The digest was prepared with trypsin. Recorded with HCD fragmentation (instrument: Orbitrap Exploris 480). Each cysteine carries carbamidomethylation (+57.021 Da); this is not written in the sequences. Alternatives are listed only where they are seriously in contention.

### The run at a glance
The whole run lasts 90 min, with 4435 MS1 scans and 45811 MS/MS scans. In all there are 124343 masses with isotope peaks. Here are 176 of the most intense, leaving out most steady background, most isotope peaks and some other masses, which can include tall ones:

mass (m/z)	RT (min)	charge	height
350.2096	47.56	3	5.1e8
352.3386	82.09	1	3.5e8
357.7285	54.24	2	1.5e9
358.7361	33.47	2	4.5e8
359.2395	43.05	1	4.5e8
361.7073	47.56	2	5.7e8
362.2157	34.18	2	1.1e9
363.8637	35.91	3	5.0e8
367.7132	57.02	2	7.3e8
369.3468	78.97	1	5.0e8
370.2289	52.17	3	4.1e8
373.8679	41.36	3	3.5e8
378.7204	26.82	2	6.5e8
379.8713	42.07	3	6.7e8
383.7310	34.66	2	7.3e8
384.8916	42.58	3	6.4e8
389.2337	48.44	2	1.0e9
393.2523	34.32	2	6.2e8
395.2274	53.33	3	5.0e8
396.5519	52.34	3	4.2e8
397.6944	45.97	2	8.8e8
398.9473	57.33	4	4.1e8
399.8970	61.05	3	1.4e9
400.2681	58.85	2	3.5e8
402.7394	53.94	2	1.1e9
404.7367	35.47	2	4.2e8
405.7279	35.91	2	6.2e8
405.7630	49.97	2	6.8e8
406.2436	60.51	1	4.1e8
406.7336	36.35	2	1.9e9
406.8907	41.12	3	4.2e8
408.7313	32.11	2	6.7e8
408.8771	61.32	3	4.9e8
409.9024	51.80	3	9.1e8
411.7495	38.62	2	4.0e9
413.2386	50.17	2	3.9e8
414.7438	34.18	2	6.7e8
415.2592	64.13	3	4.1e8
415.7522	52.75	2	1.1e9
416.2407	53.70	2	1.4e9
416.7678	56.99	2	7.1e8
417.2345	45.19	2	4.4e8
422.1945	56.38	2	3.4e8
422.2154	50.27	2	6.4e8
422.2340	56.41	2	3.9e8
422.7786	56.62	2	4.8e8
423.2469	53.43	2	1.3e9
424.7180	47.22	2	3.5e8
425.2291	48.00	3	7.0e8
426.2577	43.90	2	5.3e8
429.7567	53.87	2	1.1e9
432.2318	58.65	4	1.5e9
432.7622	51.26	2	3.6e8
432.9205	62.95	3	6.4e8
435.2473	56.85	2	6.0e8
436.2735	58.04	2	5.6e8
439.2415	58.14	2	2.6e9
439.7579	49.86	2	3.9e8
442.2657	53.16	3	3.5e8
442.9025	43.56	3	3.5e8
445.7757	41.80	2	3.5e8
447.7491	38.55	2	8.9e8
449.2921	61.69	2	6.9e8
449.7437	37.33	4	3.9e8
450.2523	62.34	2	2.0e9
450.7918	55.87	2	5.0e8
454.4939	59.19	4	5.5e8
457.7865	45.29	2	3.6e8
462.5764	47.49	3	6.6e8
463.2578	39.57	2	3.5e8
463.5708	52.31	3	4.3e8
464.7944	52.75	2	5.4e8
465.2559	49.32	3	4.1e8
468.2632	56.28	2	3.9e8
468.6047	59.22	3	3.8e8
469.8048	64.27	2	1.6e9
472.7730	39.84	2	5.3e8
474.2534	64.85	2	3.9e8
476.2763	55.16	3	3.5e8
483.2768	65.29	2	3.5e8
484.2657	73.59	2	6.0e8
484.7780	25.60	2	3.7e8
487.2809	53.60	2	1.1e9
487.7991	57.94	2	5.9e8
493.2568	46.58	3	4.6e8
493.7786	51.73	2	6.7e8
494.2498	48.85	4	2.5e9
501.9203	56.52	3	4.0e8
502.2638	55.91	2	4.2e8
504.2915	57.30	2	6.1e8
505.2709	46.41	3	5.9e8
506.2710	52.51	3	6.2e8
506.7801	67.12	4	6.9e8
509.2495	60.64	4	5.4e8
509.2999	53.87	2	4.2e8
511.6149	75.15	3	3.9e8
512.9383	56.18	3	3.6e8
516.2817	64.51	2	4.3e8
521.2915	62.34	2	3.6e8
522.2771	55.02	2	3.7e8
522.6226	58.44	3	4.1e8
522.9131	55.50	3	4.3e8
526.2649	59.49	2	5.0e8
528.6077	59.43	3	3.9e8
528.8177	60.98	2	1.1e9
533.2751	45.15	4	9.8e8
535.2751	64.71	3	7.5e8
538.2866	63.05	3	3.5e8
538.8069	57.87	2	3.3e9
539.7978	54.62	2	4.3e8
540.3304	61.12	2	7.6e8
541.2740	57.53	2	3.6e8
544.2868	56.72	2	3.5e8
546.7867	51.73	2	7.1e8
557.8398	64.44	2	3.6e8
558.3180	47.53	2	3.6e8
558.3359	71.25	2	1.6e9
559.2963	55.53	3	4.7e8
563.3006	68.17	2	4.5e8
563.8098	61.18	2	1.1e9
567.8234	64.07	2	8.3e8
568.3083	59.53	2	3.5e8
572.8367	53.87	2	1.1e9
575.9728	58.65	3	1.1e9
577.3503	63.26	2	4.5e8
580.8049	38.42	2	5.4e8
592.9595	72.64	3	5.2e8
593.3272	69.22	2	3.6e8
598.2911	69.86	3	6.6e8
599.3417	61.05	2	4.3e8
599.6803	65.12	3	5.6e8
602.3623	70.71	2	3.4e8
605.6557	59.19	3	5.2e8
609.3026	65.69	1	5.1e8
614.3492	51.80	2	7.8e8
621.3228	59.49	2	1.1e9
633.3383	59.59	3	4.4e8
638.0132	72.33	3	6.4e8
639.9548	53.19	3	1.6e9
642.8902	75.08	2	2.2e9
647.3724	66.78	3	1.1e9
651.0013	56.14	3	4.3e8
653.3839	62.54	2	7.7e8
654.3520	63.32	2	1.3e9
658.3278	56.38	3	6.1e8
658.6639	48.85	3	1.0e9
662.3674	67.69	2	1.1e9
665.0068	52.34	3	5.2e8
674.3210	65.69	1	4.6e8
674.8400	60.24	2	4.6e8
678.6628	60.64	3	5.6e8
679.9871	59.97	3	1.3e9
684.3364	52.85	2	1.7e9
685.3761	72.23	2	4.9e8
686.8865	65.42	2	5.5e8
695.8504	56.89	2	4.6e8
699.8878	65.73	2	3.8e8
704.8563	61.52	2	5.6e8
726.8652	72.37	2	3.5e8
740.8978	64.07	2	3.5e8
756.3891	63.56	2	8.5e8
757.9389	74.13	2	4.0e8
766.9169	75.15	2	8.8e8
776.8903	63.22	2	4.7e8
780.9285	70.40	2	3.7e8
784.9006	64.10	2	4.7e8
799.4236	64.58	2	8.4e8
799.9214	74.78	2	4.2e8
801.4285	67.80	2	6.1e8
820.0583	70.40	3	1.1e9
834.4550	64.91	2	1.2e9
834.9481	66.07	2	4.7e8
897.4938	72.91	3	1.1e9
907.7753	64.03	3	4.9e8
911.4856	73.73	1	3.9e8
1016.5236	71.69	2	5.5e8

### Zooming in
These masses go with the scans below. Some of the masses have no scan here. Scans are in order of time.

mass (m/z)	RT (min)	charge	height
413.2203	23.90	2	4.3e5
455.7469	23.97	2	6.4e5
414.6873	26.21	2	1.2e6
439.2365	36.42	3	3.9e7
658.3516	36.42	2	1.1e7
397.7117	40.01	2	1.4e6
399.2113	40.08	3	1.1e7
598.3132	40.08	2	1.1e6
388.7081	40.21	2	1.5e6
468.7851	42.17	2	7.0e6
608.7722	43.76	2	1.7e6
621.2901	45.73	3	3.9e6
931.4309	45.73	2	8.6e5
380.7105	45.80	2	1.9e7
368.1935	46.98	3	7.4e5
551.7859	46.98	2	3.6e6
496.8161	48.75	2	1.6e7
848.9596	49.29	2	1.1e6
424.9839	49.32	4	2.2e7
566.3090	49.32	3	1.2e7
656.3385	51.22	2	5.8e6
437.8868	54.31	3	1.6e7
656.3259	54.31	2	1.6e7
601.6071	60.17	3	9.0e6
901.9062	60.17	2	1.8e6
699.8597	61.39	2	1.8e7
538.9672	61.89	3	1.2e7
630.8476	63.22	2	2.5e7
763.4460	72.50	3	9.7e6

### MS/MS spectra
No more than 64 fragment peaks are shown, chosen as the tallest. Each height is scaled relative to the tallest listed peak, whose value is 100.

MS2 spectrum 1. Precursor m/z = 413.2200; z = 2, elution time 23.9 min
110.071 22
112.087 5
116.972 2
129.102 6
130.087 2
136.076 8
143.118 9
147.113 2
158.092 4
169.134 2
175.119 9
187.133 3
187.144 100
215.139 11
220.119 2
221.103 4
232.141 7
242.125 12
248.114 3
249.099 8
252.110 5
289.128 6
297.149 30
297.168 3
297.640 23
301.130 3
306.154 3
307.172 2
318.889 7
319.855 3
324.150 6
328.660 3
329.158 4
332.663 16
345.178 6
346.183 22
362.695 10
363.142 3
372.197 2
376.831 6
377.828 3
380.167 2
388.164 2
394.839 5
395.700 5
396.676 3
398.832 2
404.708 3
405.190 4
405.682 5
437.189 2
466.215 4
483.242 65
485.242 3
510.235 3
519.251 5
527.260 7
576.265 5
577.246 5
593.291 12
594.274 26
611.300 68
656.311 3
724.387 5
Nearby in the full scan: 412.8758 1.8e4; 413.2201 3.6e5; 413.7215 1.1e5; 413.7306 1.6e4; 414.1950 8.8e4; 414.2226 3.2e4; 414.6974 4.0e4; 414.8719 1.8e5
Identified fragments: 175.119 y1, 232.141 y2, 346.183 y3, 483.242 y4, 242.125 y4^2+, 611.300 y5, 306.154 y5^2+, 724.387 y6, 362.695 y6^2+, 215.139 b2, 158.092 y1-NH3, 329.158 y3-NH3, 466.215 y4-NH3, 594.274 y5-NH3, 297.640 y5-NH3^2+, 187.144 a2, 404.708 precursor-NH3^2+, 252.110 HN internal, 380.167 QHN internal, 437.189 QHNG internal, 110.071 H immonium, 112.087 R-NH3 immonium
Peptide candidates:
  TLQHNGR 99%

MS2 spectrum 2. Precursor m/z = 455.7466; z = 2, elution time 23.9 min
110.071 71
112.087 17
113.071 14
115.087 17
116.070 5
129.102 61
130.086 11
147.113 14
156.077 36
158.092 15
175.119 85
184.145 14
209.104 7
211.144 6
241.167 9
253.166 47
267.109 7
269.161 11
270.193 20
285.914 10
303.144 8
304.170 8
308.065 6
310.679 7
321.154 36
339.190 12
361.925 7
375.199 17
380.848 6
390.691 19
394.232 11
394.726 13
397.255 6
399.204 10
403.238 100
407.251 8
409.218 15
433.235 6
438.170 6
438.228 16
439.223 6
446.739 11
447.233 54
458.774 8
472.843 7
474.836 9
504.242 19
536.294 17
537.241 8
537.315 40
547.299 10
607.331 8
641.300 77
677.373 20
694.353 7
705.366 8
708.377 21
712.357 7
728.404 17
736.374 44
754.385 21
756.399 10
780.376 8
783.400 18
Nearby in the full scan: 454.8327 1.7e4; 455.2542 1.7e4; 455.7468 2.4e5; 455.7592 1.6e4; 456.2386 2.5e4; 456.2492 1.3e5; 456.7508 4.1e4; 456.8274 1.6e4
Identified fragments: 175.119 y1, 375.199 y3, 504.242 y4, 641.300 y5, 321.154 y5^2+, 399.204 y6^2+, 270.193 b2, 407.251 b3, 536.294 b4, 607.331 b5, 304.170 b5^2+, 736.374 b6, 158.092 y1-NH3, 780.376 y6-NH3, 390.691 y6-NH3^2+, 253.166 b2-NH3, 708.377 a6, 446.739 precursor-H2O^2+, 447.233 precursor-NH3^2+, 267.109 HE internal, 110.071 H immonium, 112.087 R-NH3 immonium
Peptide candidates:
  LRHEAER 99%

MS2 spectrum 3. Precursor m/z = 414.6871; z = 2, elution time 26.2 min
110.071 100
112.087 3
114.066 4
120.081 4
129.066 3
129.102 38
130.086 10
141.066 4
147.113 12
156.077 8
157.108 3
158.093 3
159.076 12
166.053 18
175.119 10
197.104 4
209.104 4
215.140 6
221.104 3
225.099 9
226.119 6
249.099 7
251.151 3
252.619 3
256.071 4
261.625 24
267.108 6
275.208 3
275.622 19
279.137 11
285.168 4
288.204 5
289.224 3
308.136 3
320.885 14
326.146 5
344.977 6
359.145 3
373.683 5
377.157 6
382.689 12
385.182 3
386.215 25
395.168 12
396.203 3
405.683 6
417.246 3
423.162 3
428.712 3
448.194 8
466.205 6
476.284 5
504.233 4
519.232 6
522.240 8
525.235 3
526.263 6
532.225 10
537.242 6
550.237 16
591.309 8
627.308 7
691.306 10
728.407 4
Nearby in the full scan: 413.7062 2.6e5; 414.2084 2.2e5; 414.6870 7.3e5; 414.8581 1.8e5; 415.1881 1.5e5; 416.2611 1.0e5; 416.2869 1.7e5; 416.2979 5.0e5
Identified fragments: 166.053 y1, 279.137 y2, 691.306 y6, 225.099 b2, 326.146 b3, 550.237 b5, 275.622 b5^2+, 215.140 y2-CH4SO, 627.308 y6-CH4SO, 308.136 b3-H2O, 395.168 b4-H2O, 532.225 b5-H2O, 197.104 a2, 522.240 a5, 382.689 precursor-CH4SO^2+, 405.683 precursor-H2O^2+, 110.071 H immonium
Peptide candidates:
  HSTSHLM(+15.99) 95%

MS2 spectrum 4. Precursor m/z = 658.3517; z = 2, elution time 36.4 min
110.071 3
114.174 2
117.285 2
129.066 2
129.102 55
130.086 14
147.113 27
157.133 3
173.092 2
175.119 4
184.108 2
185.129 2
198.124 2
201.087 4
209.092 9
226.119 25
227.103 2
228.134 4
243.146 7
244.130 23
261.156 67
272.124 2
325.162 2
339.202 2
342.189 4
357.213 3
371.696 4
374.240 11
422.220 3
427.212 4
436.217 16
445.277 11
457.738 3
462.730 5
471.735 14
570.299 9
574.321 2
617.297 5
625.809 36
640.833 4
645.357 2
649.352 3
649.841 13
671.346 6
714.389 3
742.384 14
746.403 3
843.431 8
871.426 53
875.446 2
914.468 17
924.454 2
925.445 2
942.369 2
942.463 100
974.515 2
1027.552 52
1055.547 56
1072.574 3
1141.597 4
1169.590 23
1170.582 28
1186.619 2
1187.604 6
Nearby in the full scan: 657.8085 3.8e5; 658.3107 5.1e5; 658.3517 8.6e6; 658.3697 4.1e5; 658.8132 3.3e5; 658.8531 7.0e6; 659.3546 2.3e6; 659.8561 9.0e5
Identified fragments: 147.113 y1, 261.156 y2, 374.240 y3, 445.277 y4, 574.321 y5, 645.357 y6, 746.403 y7, 875.446 y8, 974.515 y9, 129.066 b2, 342.189 b4, 570.299 b6, 671.346 b7, 742.384 b8, 371.696 b8^2+, 871.426 b9, 436.217 b9^2+, 942.463 b10, 471.735 b10^2+, 1055.547 b11, 1169.590 b12, 129.102 y1-H2O, 130.086 y1-NH3, 243.146 y2-H2O, 244.130 y2-NH3, 357.213 y3-NH3, 325.162 b4-NH3, 427.212 b9-H2O^2+, 924.454 b10-H2O, 925.445 b10-NH3, 462.730 b10-H2O^2+, 714.389 a8, 843.431 a9, 914.468 a10, 1027.552 a11, 1141.597 a12, 649.352 precursor-H2O^2+, 649.841 precursor-NH3^2+, 157.133 AI-CO internal, 173.092 TA internal, 185.129 AI internal, 201.087 AE internal, 228.134 IN internal, 272.124 AEA internal
Peptide candidates:
  GAGRVETAEAINK 99%

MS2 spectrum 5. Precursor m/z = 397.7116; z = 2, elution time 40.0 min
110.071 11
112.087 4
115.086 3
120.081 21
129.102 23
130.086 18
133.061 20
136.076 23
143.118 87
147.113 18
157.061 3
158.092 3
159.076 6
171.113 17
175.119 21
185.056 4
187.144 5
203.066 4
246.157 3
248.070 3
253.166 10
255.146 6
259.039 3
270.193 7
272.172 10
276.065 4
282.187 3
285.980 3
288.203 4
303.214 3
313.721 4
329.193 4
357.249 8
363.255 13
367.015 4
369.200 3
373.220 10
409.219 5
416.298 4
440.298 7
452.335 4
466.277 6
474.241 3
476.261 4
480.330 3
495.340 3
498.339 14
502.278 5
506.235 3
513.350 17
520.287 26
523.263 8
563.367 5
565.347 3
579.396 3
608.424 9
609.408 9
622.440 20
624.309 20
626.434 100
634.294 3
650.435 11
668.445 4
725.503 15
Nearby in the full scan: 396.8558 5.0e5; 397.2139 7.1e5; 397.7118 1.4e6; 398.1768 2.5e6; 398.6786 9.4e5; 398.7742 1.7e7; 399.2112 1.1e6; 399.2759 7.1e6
Identified fragments: 175.119 y1, 246.157 y2, 409.219 y3, 523.263 y4, 624.309 y5, 369.200 y6^2+, 171.113 b2, 158.092 y1-NH3, 506.235 y4-NH3, 143.118 a2, 112.087 R-NH3 immonium, 136.076 Y immonium
Peptide candidates:
  GLTNYAR 90%

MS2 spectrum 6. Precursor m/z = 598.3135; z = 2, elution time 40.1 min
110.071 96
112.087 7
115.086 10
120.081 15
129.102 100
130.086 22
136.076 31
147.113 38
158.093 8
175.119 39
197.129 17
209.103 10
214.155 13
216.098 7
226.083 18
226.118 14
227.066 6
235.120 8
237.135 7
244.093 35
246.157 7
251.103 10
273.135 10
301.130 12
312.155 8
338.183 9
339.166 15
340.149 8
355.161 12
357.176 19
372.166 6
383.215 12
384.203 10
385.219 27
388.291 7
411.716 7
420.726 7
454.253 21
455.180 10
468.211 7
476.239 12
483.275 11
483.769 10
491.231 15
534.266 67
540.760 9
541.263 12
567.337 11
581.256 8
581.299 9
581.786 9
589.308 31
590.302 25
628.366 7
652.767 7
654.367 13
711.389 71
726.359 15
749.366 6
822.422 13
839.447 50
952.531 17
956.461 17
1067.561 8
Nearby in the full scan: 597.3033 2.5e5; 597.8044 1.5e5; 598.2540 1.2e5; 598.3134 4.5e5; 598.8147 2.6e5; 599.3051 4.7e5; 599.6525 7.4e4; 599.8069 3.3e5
Identified fragments: 175.119 y1, 246.157 y2, 383.215 y3, 454.253 y4, 567.337 y5, 654.367 y6, 711.389 y7, 839.447 y8, 952.531 y9, 1067.561 y10, 244.093 b2, 357.176 b3, 158.093 y1-NH3, 822.422 y8-NH3, 411.716 y8-NH3^2+, 226.083 b2-H2O, 227.066 b2-NH3, 339.166 b3-H2O, 340.149 b3-NH3, 468.211 b4-NH3, 216.098 a2, 589.308 precursor-H2O^2+, 209.103 AH internal, 110.071 H immonium, 112.087 R-NH3 immonium
Peptide candidates:
  QDIQGSIAHAR 99%

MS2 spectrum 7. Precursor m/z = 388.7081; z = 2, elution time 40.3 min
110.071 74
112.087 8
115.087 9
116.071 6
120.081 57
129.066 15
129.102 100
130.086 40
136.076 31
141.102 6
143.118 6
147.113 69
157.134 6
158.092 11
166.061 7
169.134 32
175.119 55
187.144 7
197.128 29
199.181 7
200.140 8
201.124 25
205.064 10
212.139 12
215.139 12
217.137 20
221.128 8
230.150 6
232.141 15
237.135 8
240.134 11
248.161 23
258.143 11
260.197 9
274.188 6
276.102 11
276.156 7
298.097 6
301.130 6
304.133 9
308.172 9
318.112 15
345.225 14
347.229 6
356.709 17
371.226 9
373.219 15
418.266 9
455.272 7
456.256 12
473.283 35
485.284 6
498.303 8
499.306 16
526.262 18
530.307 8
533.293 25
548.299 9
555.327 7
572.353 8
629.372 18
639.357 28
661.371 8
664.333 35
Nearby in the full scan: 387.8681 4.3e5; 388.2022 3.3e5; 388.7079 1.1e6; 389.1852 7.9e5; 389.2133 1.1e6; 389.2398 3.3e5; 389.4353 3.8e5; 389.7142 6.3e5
Identified fragments: 175.119 y1, 232.141 y2, 345.225 y3, 473.283 y4, 572.353 y5, 629.372 y6, 205.064 b2, 304.133 b3, 158.092 y1-NH3, 455.272 y4-H2O, 456.256 y4-NH3, 555.327 y5-NH3, 240.134 b3-CH4SO, 356.709 precursor-CH4SO^2+, 112.087 R-NH3 immonium
Peptide candidates:
  M(+15.99)GVQLGR 99%

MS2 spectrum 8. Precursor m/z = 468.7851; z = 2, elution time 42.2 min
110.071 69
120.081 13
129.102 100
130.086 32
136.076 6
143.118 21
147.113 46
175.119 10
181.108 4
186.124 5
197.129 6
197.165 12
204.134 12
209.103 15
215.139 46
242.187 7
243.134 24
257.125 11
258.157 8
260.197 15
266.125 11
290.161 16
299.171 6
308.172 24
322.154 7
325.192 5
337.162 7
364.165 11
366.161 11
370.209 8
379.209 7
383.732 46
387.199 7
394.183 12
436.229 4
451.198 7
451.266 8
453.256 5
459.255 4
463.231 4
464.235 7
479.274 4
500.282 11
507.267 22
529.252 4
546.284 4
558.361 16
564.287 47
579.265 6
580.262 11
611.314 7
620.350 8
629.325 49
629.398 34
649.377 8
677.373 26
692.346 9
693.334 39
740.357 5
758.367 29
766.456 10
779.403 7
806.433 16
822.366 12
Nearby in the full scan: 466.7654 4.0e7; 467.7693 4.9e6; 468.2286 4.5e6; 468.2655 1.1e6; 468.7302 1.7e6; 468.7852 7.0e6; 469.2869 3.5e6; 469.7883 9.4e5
Identified fragments: 147.113 y1, 260.197 y2, 558.361 y5, 629.398 y6, 766.456 y7, 383.732 y7^2+, 308.172 b3, 379.209 b4, 436.229 b5, 564.287 b6, 677.373 b7, 129.102 y1-H2O, 130.086 y1-NH3, 242.187 y2-H2O, 290.161 b3-H2O, 143.118 a2, 649.377 a7, 257.125 AGQ internal, 266.125 HAG internal, 299.171 GQI internal, 370.209 AGQI internal, 394.183 HAGQ internal, 110.071 H immonium
Peptide candidates:
  GLHAGQIIK 99%

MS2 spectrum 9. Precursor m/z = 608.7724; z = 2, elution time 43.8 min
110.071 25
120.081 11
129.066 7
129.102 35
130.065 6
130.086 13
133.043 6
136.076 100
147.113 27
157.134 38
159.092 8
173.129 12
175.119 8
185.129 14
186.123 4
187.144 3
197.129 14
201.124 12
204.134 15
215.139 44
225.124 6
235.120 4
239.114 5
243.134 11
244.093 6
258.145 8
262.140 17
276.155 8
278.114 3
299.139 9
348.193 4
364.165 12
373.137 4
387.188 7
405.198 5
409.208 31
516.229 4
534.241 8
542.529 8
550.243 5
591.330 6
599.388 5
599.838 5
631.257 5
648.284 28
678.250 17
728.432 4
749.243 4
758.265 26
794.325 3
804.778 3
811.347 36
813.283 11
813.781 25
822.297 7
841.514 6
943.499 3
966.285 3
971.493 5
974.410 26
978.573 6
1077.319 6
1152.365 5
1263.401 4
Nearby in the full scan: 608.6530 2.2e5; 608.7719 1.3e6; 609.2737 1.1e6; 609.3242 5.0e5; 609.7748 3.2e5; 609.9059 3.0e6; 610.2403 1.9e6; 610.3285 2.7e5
Identified fragments: 147.113 y1, 276.155 y2, 405.198 y3, 534.241 y4, 648.284 y5, 811.347 y6, 974.410 y7, 243.134 b2, 129.102 y1-H2O, 130.086 y1-NH3, 258.145 y2-H2O, 387.188 y3-H2O, 516.229 y4-H2O, 631.257 y5-NH3, 225.124 b2-H2O, 215.139 a2, 244.093 NE internal, 278.114 YN internal, 373.137 NEE internal, 136.076 Y immonium
Peptide candidates:
  ELYYNEEEK 99%

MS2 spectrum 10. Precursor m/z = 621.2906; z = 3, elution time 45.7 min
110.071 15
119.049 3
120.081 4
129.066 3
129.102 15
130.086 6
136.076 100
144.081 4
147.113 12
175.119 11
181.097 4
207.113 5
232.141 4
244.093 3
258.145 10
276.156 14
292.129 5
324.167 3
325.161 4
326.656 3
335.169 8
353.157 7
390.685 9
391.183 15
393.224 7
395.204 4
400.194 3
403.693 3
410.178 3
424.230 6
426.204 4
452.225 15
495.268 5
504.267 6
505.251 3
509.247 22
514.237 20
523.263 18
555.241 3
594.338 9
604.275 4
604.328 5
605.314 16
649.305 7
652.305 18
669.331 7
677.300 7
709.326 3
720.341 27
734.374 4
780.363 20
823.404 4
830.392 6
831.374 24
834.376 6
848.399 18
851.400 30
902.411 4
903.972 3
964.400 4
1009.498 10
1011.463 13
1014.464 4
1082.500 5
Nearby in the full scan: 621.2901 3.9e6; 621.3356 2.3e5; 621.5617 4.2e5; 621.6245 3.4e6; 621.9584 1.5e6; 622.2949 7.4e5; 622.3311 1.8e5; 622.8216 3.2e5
Identified fragments: 147.113 y1, 276.156 y2, 391.183 y3, 504.267 y4, 605.314 y5, 720.341 y6, 848.399 y7, 1011.463 y8, 1082.500 y9, 353.157 b4, 452.225 b5, 523.263 b6, 652.305 b7, 326.656 b7^2+, 780.363 b8, 390.685 b8^2+, 851.400 b9, 426.204 b9^2+, 1014.464 b10, 129.102 y1-H2O, 130.086 y1-NH3, 258.145 y2-H2O, 830.392 y7-H2O, 831.374 y7-NH3, 505.251 b6-H2O, 834.376 b9-NH3, 325.161 a4, 424.230 a5, 495.268 a6, 823.404 a9, 244.093 QD internal, 292.129 YQ internal, 110.071 H immonium, 136.076 Y immonium
Peptide candidates:
  ASGHVAEQAYQDTLDEK 99%

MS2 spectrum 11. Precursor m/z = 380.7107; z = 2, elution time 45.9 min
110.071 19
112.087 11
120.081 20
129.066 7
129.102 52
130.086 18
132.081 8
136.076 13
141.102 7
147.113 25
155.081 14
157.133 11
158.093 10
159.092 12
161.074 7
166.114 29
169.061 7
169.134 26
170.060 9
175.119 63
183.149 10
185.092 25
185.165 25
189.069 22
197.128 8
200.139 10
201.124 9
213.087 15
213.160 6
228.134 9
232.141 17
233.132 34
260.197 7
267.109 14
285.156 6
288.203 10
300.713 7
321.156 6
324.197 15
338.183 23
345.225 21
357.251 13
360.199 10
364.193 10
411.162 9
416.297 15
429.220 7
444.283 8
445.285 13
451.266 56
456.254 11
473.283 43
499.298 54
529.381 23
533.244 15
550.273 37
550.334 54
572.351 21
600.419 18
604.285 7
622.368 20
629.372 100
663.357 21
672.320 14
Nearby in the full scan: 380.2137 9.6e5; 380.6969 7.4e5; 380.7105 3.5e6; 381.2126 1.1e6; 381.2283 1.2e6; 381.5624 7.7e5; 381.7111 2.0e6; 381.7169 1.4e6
Against scan 7, this peptide measures about 15.99 Da lighter. The peaks in common include scan 7's y1, y2, y3, y4, y5 and y6. Shifted by that mass: scan 7's b2 to 189.069.
Identified fragments: 175.119 y1, 232.141 y2, 345.225 y3, 473.283 y4, 572.351 y5, 629.372 y6, 189.069 b2, 158.093 y1-NH3, 456.254 y4-NH3, 161.074 a2, 285.156 GVQ internal, 112.087 R-NH3 immonium
Peptide candidates:
  MGVQLGR 99%

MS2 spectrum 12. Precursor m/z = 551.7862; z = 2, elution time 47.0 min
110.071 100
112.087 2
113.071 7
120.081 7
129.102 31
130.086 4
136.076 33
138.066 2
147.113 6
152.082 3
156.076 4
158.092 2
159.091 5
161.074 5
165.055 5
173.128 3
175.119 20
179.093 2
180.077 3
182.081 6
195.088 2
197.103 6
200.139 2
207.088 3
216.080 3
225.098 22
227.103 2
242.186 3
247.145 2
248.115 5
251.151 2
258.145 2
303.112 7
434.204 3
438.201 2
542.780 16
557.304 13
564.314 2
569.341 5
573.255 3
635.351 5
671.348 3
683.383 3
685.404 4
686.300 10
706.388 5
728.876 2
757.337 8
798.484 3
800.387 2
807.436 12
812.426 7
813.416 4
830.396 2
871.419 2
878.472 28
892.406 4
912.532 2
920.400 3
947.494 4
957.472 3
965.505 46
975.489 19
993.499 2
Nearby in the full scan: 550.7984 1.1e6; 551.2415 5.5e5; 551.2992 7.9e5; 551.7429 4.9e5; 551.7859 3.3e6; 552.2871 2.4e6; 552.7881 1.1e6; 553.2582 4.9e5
Identified fragments: 175.119 y1, 564.314 y4, 635.351 y5, 706.388 y6, 807.436 y7, 878.472 y8, 965.505 y9, 225.098 b2, 158.092 y1-NH3, 434.204 y3-NH3, 947.494 y9-H2O, 207.088 b2-H2O, 197.103 a2, 542.780 precursor-H2O^2+, 110.071 H immonium, 112.087 R-NH3 immonium, 120.081 F immonium
Peptide candidates:
  HSATAALFER 99%

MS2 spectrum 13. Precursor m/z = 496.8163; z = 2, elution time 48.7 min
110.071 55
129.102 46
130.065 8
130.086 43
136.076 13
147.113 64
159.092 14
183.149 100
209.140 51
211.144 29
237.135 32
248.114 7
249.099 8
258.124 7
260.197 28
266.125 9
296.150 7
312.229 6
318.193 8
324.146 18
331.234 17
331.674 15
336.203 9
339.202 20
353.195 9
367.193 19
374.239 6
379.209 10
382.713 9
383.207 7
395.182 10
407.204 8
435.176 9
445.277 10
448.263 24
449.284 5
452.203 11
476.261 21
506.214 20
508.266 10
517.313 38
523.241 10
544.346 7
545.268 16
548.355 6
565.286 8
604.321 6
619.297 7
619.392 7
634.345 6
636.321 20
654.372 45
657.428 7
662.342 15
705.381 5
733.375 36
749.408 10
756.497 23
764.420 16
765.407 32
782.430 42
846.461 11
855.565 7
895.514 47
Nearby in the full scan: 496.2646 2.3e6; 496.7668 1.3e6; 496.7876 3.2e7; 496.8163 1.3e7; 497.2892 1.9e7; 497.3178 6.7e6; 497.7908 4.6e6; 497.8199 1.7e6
Identified fragments: 147.113 y1, 260.197 y2, 374.239 y3, 445.277 y4, 544.346 y5, 657.428 y6, 756.497 y7, 855.565 y8, 237.135 b2, 336.203 b3, 449.284 b4, 548.355 b5, 619.392 b6, 129.102 y1-H2O, 130.086 y1-NH3, 318.193 b3-H2O, 209.140 a2, 312.229 VVI internal, 110.071 H immonium
Peptide candidates:
  HVVIVANLK 99%

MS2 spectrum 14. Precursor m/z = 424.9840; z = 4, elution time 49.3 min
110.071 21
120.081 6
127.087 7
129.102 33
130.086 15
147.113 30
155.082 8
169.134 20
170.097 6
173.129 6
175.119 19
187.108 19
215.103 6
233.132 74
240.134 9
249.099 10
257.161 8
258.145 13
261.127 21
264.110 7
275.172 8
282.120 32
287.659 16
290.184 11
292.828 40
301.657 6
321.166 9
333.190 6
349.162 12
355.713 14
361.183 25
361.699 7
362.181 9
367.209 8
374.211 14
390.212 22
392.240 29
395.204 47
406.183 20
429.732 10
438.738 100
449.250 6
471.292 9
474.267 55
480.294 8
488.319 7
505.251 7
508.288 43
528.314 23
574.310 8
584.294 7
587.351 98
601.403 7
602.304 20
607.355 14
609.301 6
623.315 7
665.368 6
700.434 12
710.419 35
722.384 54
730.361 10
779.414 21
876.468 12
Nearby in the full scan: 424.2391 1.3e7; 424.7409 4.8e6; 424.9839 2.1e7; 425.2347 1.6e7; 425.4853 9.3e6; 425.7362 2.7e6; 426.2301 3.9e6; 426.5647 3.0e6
Identified fragments: 147.113 y1, 275.172 y2, 471.292 y4, 528.314 y5, 665.368 y6, 333.190 y6^2+, 779.414 y8, 390.212 y8^2+, 876.468 y9, 438.738 y9^2+, 292.828 y9^3+, 282.120 b3, 395.204 b4, 508.288 b5, 607.355 b6, 722.384 b7, 361.699 b7^2+, 129.102 y1-H2O, 130.086 y1-NH3, 257.161 y2-H2O, 258.145 y2-NH3, 264.110 b3-H2O, 367.209 a4, 480.294 a5, 127.087 PG-CO internal, 155.082 PG internal, 187.108 VD-CO internal, 215.103 VD internal, 349.162 PGGH internal, 406.183 PGGHG internal, 110.071 H immonium
Peptide candidates:
  GSHLLVDVPGGHGPVQK 99%
Likely also present: M(+15.99)IIIGER [z=2] - 175.119 y1, 261.127 b2, 361.183 y3, 374.211 b3, 474.267 y4, 587.351 y5, 700.434 y6

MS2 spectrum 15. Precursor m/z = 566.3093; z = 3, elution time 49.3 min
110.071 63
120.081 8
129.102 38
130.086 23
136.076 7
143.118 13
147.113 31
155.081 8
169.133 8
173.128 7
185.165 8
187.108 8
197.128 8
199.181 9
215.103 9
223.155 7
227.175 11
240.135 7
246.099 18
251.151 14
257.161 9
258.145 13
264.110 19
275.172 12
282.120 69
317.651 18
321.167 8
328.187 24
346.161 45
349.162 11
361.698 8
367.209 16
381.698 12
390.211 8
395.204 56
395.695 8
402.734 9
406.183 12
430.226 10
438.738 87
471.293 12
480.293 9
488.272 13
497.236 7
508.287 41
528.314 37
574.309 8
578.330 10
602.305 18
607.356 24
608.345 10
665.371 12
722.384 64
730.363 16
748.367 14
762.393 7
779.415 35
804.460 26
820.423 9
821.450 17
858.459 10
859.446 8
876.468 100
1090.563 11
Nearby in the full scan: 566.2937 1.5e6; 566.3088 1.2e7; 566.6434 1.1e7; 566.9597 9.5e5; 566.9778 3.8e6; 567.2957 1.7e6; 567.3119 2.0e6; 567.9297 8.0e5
The same neutral mass as scan 14, in a different charge state and at about the same time. The peaks in common include scan 14's y2, y4, y5, y6, y8, y8^2+, y9 and y9^2+.
Identified fragments: 147.113 y1, 275.172 y2, 471.293 y4, 528.314 y5, 665.371 y6, 779.415 y8, 390.211 y8^2+, 876.468 y9, 438.738 y9^2+, 1090.563 y11, 282.120 b3, 395.204 b4, 508.287 b5, 607.356 b6, 722.384 b7, 361.698 b7^2+, 821.450 b8, 129.102 y1-H2O, 130.086 y1-NH3, 257.161 y2-H2O, 258.145 y2-NH3, 762.393 y8-NH3, 381.698 y8-NH3^2+, 859.446 y9-NH3, 430.226 y9-NH3^2+, 264.110 b3-H2O, 367.209 a4, 480.293 a5, 155.081 PG internal, 169.133 VP-CO internal, 187.108 VD-CO internal, 197.128 VP internal, 199.181 LL-CO internal, 215.103 VD internal, 223.155 HL-CO internal, 227.175 LL internal, 251.151 HL internal, 328.187 LVD internal, 349.162 PGGH internal, 406.183 PGGHG internal, 110.071 H immonium
Peptide candidates:
  GSHLLVDVPGGHGPVQK 99%

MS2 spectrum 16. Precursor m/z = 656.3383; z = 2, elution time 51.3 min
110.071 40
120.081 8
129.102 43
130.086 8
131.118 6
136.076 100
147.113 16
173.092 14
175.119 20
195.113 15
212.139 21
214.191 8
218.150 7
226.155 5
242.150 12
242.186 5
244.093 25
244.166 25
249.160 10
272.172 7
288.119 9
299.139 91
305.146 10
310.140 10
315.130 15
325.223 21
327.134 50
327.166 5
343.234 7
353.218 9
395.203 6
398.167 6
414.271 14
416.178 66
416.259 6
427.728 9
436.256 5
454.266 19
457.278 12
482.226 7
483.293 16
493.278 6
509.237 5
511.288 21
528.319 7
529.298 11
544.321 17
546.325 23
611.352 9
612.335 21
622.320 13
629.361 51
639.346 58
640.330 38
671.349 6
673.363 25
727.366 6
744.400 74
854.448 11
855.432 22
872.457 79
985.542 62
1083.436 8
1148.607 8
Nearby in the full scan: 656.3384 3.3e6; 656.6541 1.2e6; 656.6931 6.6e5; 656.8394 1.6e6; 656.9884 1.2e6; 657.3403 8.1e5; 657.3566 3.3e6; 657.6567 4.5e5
Identified fragments: 175.119 y1, 416.259 y3, 544.321 y4, 673.363 y5, 744.400 y6, 872.457 y7, 985.542 y8, 493.278 y8^2+, 1148.607 y9, 327.134 b2, 727.366 y6-NH3, 854.448 y7-H2O, 855.432 y7-NH3, 427.728 y7-H2O^2+, 299.139 a2, 242.150 IQ internal, 136.076 Y immonium
Peptide candidates:
  YYIQAEQQLR 99%

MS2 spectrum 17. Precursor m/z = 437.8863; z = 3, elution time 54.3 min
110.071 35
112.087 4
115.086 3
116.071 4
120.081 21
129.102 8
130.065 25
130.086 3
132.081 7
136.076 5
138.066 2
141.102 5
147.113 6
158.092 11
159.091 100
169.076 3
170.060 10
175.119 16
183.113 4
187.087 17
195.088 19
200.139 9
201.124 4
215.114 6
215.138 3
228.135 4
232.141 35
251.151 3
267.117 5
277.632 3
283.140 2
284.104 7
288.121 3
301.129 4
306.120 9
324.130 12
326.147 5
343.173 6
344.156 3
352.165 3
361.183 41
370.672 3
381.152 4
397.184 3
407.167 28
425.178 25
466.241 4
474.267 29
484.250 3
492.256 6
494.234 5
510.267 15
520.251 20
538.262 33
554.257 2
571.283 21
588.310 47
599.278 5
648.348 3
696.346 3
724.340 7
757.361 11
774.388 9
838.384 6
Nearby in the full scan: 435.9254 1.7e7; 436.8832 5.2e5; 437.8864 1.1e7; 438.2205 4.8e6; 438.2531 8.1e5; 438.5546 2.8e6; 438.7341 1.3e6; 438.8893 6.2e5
Identified fragments: 175.119 y1, 232.141 y2, 361.183 y3, 474.267 y4, 588.310 y5, 774.388 y6, 195.088 b2, 324.130 b3, 425.178 b4, 538.262 b5, 724.340 b6, 838.384 b7, 158.092 y1-NH3, 215.114 y2-NH3, 343.173 y3-H2O, 344.156 y3-NH3, 571.283 y5-NH3, 757.361 y6-NH3, 306.120 b3-H2O, 407.167 b4-H2O, 520.251 b5-H2O, 397.184 a4, 510.267 a5, 696.346 a6, 200.139 NI-CO internal, 215.138 TL internal, 228.135 NI internal, 288.121 GET internal, 301.129 WN internal, 110.071 H immonium, 112.087 R-NH3 immonium, 159.091 W immonium
Peptide candidates:
  HGETLWNIEGR 99%

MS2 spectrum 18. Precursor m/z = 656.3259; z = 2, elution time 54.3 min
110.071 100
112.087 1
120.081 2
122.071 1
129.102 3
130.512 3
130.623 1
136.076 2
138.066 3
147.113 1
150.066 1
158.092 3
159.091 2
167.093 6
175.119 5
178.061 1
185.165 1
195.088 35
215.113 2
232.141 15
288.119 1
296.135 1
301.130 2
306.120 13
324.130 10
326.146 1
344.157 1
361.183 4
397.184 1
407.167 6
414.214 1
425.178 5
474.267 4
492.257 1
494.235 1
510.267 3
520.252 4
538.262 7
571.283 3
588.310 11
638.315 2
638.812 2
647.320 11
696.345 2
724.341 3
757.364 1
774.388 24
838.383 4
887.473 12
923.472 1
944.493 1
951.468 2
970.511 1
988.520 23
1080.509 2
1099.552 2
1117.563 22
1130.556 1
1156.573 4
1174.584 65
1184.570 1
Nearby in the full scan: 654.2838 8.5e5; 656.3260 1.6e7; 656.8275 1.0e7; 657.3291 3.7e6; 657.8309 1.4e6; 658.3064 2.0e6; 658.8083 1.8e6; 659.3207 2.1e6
Same neutral mass as scan 17, at another charge and at about the same time. The peaks in common include scan 17's b6, b7, y1, y2, y3, y4, y5 and y6.
Identified fragments: 175.119 y1, 232.141 y2, 361.183 y3, 474.267 y4, 588.310 y5, 774.388 y6, 887.473 y7, 988.520 y8, 1117.563 y9, 1174.584 y10, 195.088 b2, 324.130 b3, 425.178 b4, 538.262 b5, 724.341 b6, 838.383 b7, 951.468 b8, 1080.509 b9, 158.092 y1-NH3, 215.113 y2-NH3, 344.157 y3-NH3, 571.283 y5-NH3, 757.364 y6-NH3, 970.511 y8-H2O, 1099.552 y9-H2O, 1156.573 y10-H2O, 306.120 b3-H2O, 407.167 b4-H2O, 520.252 b5-H2O, 167.093 a2, 296.135 a3, 397.184 a4, 510.267 a5, 696.345 a6, 923.472 a8, 647.320 precursor-H2O^2+, 288.119 GET internal, 301.130 WN internal, 414.214 LWN internal, 110.071 H immonium, 112.087 R-NH3 immonium, 159.091 W immonium
Peptide candidates:
  HGETLWNIEGR 99%

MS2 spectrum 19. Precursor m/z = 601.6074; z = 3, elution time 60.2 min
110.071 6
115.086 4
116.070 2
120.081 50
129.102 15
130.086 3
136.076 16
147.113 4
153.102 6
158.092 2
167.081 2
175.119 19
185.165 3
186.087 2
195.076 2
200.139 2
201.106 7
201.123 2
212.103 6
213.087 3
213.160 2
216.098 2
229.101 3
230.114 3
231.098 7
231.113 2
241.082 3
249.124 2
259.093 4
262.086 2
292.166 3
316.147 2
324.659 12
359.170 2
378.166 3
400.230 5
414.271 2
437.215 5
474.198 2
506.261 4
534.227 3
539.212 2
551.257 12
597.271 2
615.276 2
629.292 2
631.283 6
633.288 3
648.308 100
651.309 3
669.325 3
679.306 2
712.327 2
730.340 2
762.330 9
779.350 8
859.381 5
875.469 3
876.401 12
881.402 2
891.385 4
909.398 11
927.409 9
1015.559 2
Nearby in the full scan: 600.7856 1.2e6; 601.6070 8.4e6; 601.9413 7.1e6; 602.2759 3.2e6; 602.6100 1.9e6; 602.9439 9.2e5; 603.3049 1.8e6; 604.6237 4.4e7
Identified fragments: 175.119 y1, 437.215 y3, 551.257 y4, 648.308 y5, 324.659 y5^2+, 779.350 y6, 876.401 y7, 259.093 b2, 927.409 b7, 158.092 y1-NH3, 534.227 y4-NH3, 631.283 y5-NH3, 316.147 y5-NH3^2+, 859.381 y7-NH3, 241.082 b2-H2O, 633.288 b5-H2O, 762.330 b6-H2O, 909.398 b7-H2O, 231.098 a2, 201.106 PM-CO internal, 212.103 PN internal, 229.101 PM internal, 292.166 YK internal, 359.170 PNF internal, 378.166 TEF internal, 474.198 PNFD internal, 506.261 KTEF internal, 120.081 F immonium, 136.076 Y immonium
Peptide candidates:
  EEYKTEFPMPNFDR 99%

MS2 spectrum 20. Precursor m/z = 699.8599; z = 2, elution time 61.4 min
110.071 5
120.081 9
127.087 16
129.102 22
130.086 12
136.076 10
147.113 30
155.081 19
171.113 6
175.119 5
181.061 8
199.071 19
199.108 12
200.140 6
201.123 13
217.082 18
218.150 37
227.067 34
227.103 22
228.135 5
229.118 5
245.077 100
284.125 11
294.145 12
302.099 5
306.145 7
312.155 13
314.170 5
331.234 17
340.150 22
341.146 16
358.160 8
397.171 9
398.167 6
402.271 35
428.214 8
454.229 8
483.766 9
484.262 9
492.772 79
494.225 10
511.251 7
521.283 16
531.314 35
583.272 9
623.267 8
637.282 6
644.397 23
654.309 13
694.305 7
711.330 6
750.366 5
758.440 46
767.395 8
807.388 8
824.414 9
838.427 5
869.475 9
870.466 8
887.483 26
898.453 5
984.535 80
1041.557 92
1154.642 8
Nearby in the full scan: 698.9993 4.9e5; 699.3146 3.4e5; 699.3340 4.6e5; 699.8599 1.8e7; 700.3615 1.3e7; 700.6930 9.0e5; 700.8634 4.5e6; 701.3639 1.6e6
Identified fragments: 147.113 y1, 218.150 y2, 331.234 y3, 402.271 y4, 531.314 y5, 644.397 y6, 758.440 y7, 887.483 y8, 984.535 y9, 492.772 y9^2+, 1041.557 y10, 521.283 y10^2+, 1154.642 y11, 245.077 b2, 358.160 b3, 129.102 y1-H2O, 130.086 y1-NH3, 200.140 y2-H2O, 201.123 y2-NH3, 869.475 y8-H2O, 483.766 y9-H2O^2+, 484.262 y9-NH3^2+, 227.067 b2-H2O, 340.150 b3-H2O, 397.171 b4-H2O, 494.225 b5-H2O, 623.267 b6-H2O, 217.082 a2, 127.087 GP-CO internal, 155.081 GP internal, 171.113 LG internal, 199.108 PE-CO internal, 227.103 PE internal, 228.135 NL internal, 229.118 DL internal, 284.125 GPE internal, 314.170 LEA internal, 341.146 PEN internal, 398.167 GPEN internal, 428.214 NLEA internal, 454.229 PENL internal, 583.272 PENLE internal, 654.309 PENLEA internal
Peptide candidates:
  EDLGPENLEALAK 99%

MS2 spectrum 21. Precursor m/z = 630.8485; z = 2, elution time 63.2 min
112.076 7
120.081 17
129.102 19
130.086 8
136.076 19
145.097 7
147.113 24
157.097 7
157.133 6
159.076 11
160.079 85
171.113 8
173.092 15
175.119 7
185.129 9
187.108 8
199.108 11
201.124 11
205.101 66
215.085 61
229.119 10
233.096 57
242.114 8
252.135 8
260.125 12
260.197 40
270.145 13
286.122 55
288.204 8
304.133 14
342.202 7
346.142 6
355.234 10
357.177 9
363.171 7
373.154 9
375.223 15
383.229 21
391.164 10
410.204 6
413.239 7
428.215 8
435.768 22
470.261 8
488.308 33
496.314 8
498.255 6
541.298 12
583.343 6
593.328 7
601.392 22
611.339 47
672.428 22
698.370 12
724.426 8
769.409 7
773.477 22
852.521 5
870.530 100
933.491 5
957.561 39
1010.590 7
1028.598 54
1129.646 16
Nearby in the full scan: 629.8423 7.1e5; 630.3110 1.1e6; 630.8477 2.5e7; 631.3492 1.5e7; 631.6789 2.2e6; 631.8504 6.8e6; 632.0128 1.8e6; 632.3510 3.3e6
Identified fragments: 147.113 y1, 260.197 y2, 375.223 y3, 488.308 y4, 601.392 y5, 672.428 y6, 773.477 y7, 870.530 y8, 435.768 y8^2+, 957.561 y9, 1028.598 y10, 1129.646 y11, 233.096 b2, 304.133 b3, 391.164 b4, 129.102 y1-H2O, 130.086 y1-NH3, 852.521 y8-H2O, 1010.590 y10-H2O, 215.085 b2-H2O, 286.122 b3-H2O, 373.154 b4-H2O, 205.101 a2, 363.171 a4, 145.097 TA-CO internal, 157.133 AI-CO internal, 159.076 AS internal, 171.113 PT-CO internal, 173.092 TA internal, 185.129 AI internal, 199.108 PT internal, 201.124 LD-CO internal, 229.119 LD internal, 242.114 TAS-H2O internal, 252.135 PTA-H2O internal, 260.125 TAS internal, 270.145 PTA internal, 342.202 ILD internal, 357.177 TASP internal, 383.229 PTAI internal, 413.239 AILD internal, 496.314 PTAIL internal, 611.339 PTAILD internal
Peptide candidates:
  MTASPTAILDIK 99%

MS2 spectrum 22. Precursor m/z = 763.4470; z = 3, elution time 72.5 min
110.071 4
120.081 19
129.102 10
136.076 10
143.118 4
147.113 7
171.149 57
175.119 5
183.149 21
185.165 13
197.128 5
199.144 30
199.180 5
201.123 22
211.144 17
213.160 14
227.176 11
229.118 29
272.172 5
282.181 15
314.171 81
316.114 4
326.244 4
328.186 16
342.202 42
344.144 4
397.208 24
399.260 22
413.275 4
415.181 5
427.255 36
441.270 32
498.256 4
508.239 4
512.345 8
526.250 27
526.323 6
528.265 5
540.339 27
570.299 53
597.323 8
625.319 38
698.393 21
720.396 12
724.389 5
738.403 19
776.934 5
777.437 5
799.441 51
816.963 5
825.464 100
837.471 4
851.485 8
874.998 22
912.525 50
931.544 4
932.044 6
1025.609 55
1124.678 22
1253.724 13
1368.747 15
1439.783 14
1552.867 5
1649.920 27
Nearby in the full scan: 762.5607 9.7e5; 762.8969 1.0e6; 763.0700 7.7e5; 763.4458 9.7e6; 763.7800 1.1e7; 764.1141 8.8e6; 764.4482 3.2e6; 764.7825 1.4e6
Identified fragments: 175.119 y1, 272.172 y2, 570.299 y5, 698.393 y6, 799.441 y7, 912.525 y8, 1025.609 y9, 1124.678 y10, 1253.724 y11, 1368.747 y12, 1439.783 y13, 720.396 y13^2+, 1552.867 y14, 776.934 y14^2+, 1649.920 y15, 825.464 y15^2+, 874.998 y16^2+, 931.544 y17^2+, 199.144 b2, 314.171 b3, 427.255 b4, 540.339 b5, 171.149 a2, 399.260 a4, 512.345 a5, 183.149 PL-CO internal, 185.165 LV-CO internal, 197.128 VP internal, 199.180 IL-CO internal, 201.123 DI-CO internal, 211.144 PL internal, 213.160 LV internal, 227.176 IL internal, 229.118 DI internal, 282.181 PLA internal, 316.114 ADE internal, 326.244 ILV internal, 328.186 VDI internal, 342.202 DIL internal, 344.144 DEV internal, 397.208 PLAD internal, 415.181 ADEV internal, 441.270 VDIL internal, 526.250 PLADE internal, 625.319 PLADEV internal, 777.437 y14^2+ isotope, 932.044 y17^2+ isotope
Peptide candidates:
  VVDILVPLADEVIITKPNSPR 99%

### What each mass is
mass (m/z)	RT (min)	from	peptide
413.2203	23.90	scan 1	TLQHNGR
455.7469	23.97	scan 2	LRHEAER
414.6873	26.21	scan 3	HSTSHLM(+15.99)
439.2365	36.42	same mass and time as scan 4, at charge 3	GAGRVETAEAINK
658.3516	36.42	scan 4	GAGRVETAEAINK
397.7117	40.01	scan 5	GLTNYAR
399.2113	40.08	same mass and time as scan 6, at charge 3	QDIQGSIAHAR
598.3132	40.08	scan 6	QDIQGSIAHAR
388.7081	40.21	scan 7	M(+15.99)GVQLGR
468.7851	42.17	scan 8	GLHAGQIIK
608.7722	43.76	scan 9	ELYYNEEEK
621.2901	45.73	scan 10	ASGHVAEQAYQDTLDEK
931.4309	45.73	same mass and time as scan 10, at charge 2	ASGHVAEQAYQDTLDEK
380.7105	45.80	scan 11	MGVQLGR
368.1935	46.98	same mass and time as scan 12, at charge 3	HSATAALFER
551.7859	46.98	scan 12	HSATAALFER
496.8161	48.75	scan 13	HVVIVANLK
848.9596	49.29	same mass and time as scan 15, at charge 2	GSHLLVDVPGGHGPVQK
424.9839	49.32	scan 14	GSHLLVDVPGGHGPVQK
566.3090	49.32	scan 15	GSHLLVDVPGGHGPVQK
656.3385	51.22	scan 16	YYIQAEQQLR
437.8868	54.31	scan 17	HGETLWNIEGR
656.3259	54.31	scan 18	HGETLWNIEGR
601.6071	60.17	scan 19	EEYKTEFPMPNFDR
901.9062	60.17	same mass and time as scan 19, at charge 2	EEYKTEFPMPNFDR
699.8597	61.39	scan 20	EDLGPENLEALAK
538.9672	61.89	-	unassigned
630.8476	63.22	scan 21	MTASPTAILDIK
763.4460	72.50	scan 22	VVDILVPLADEVIITKPNSPR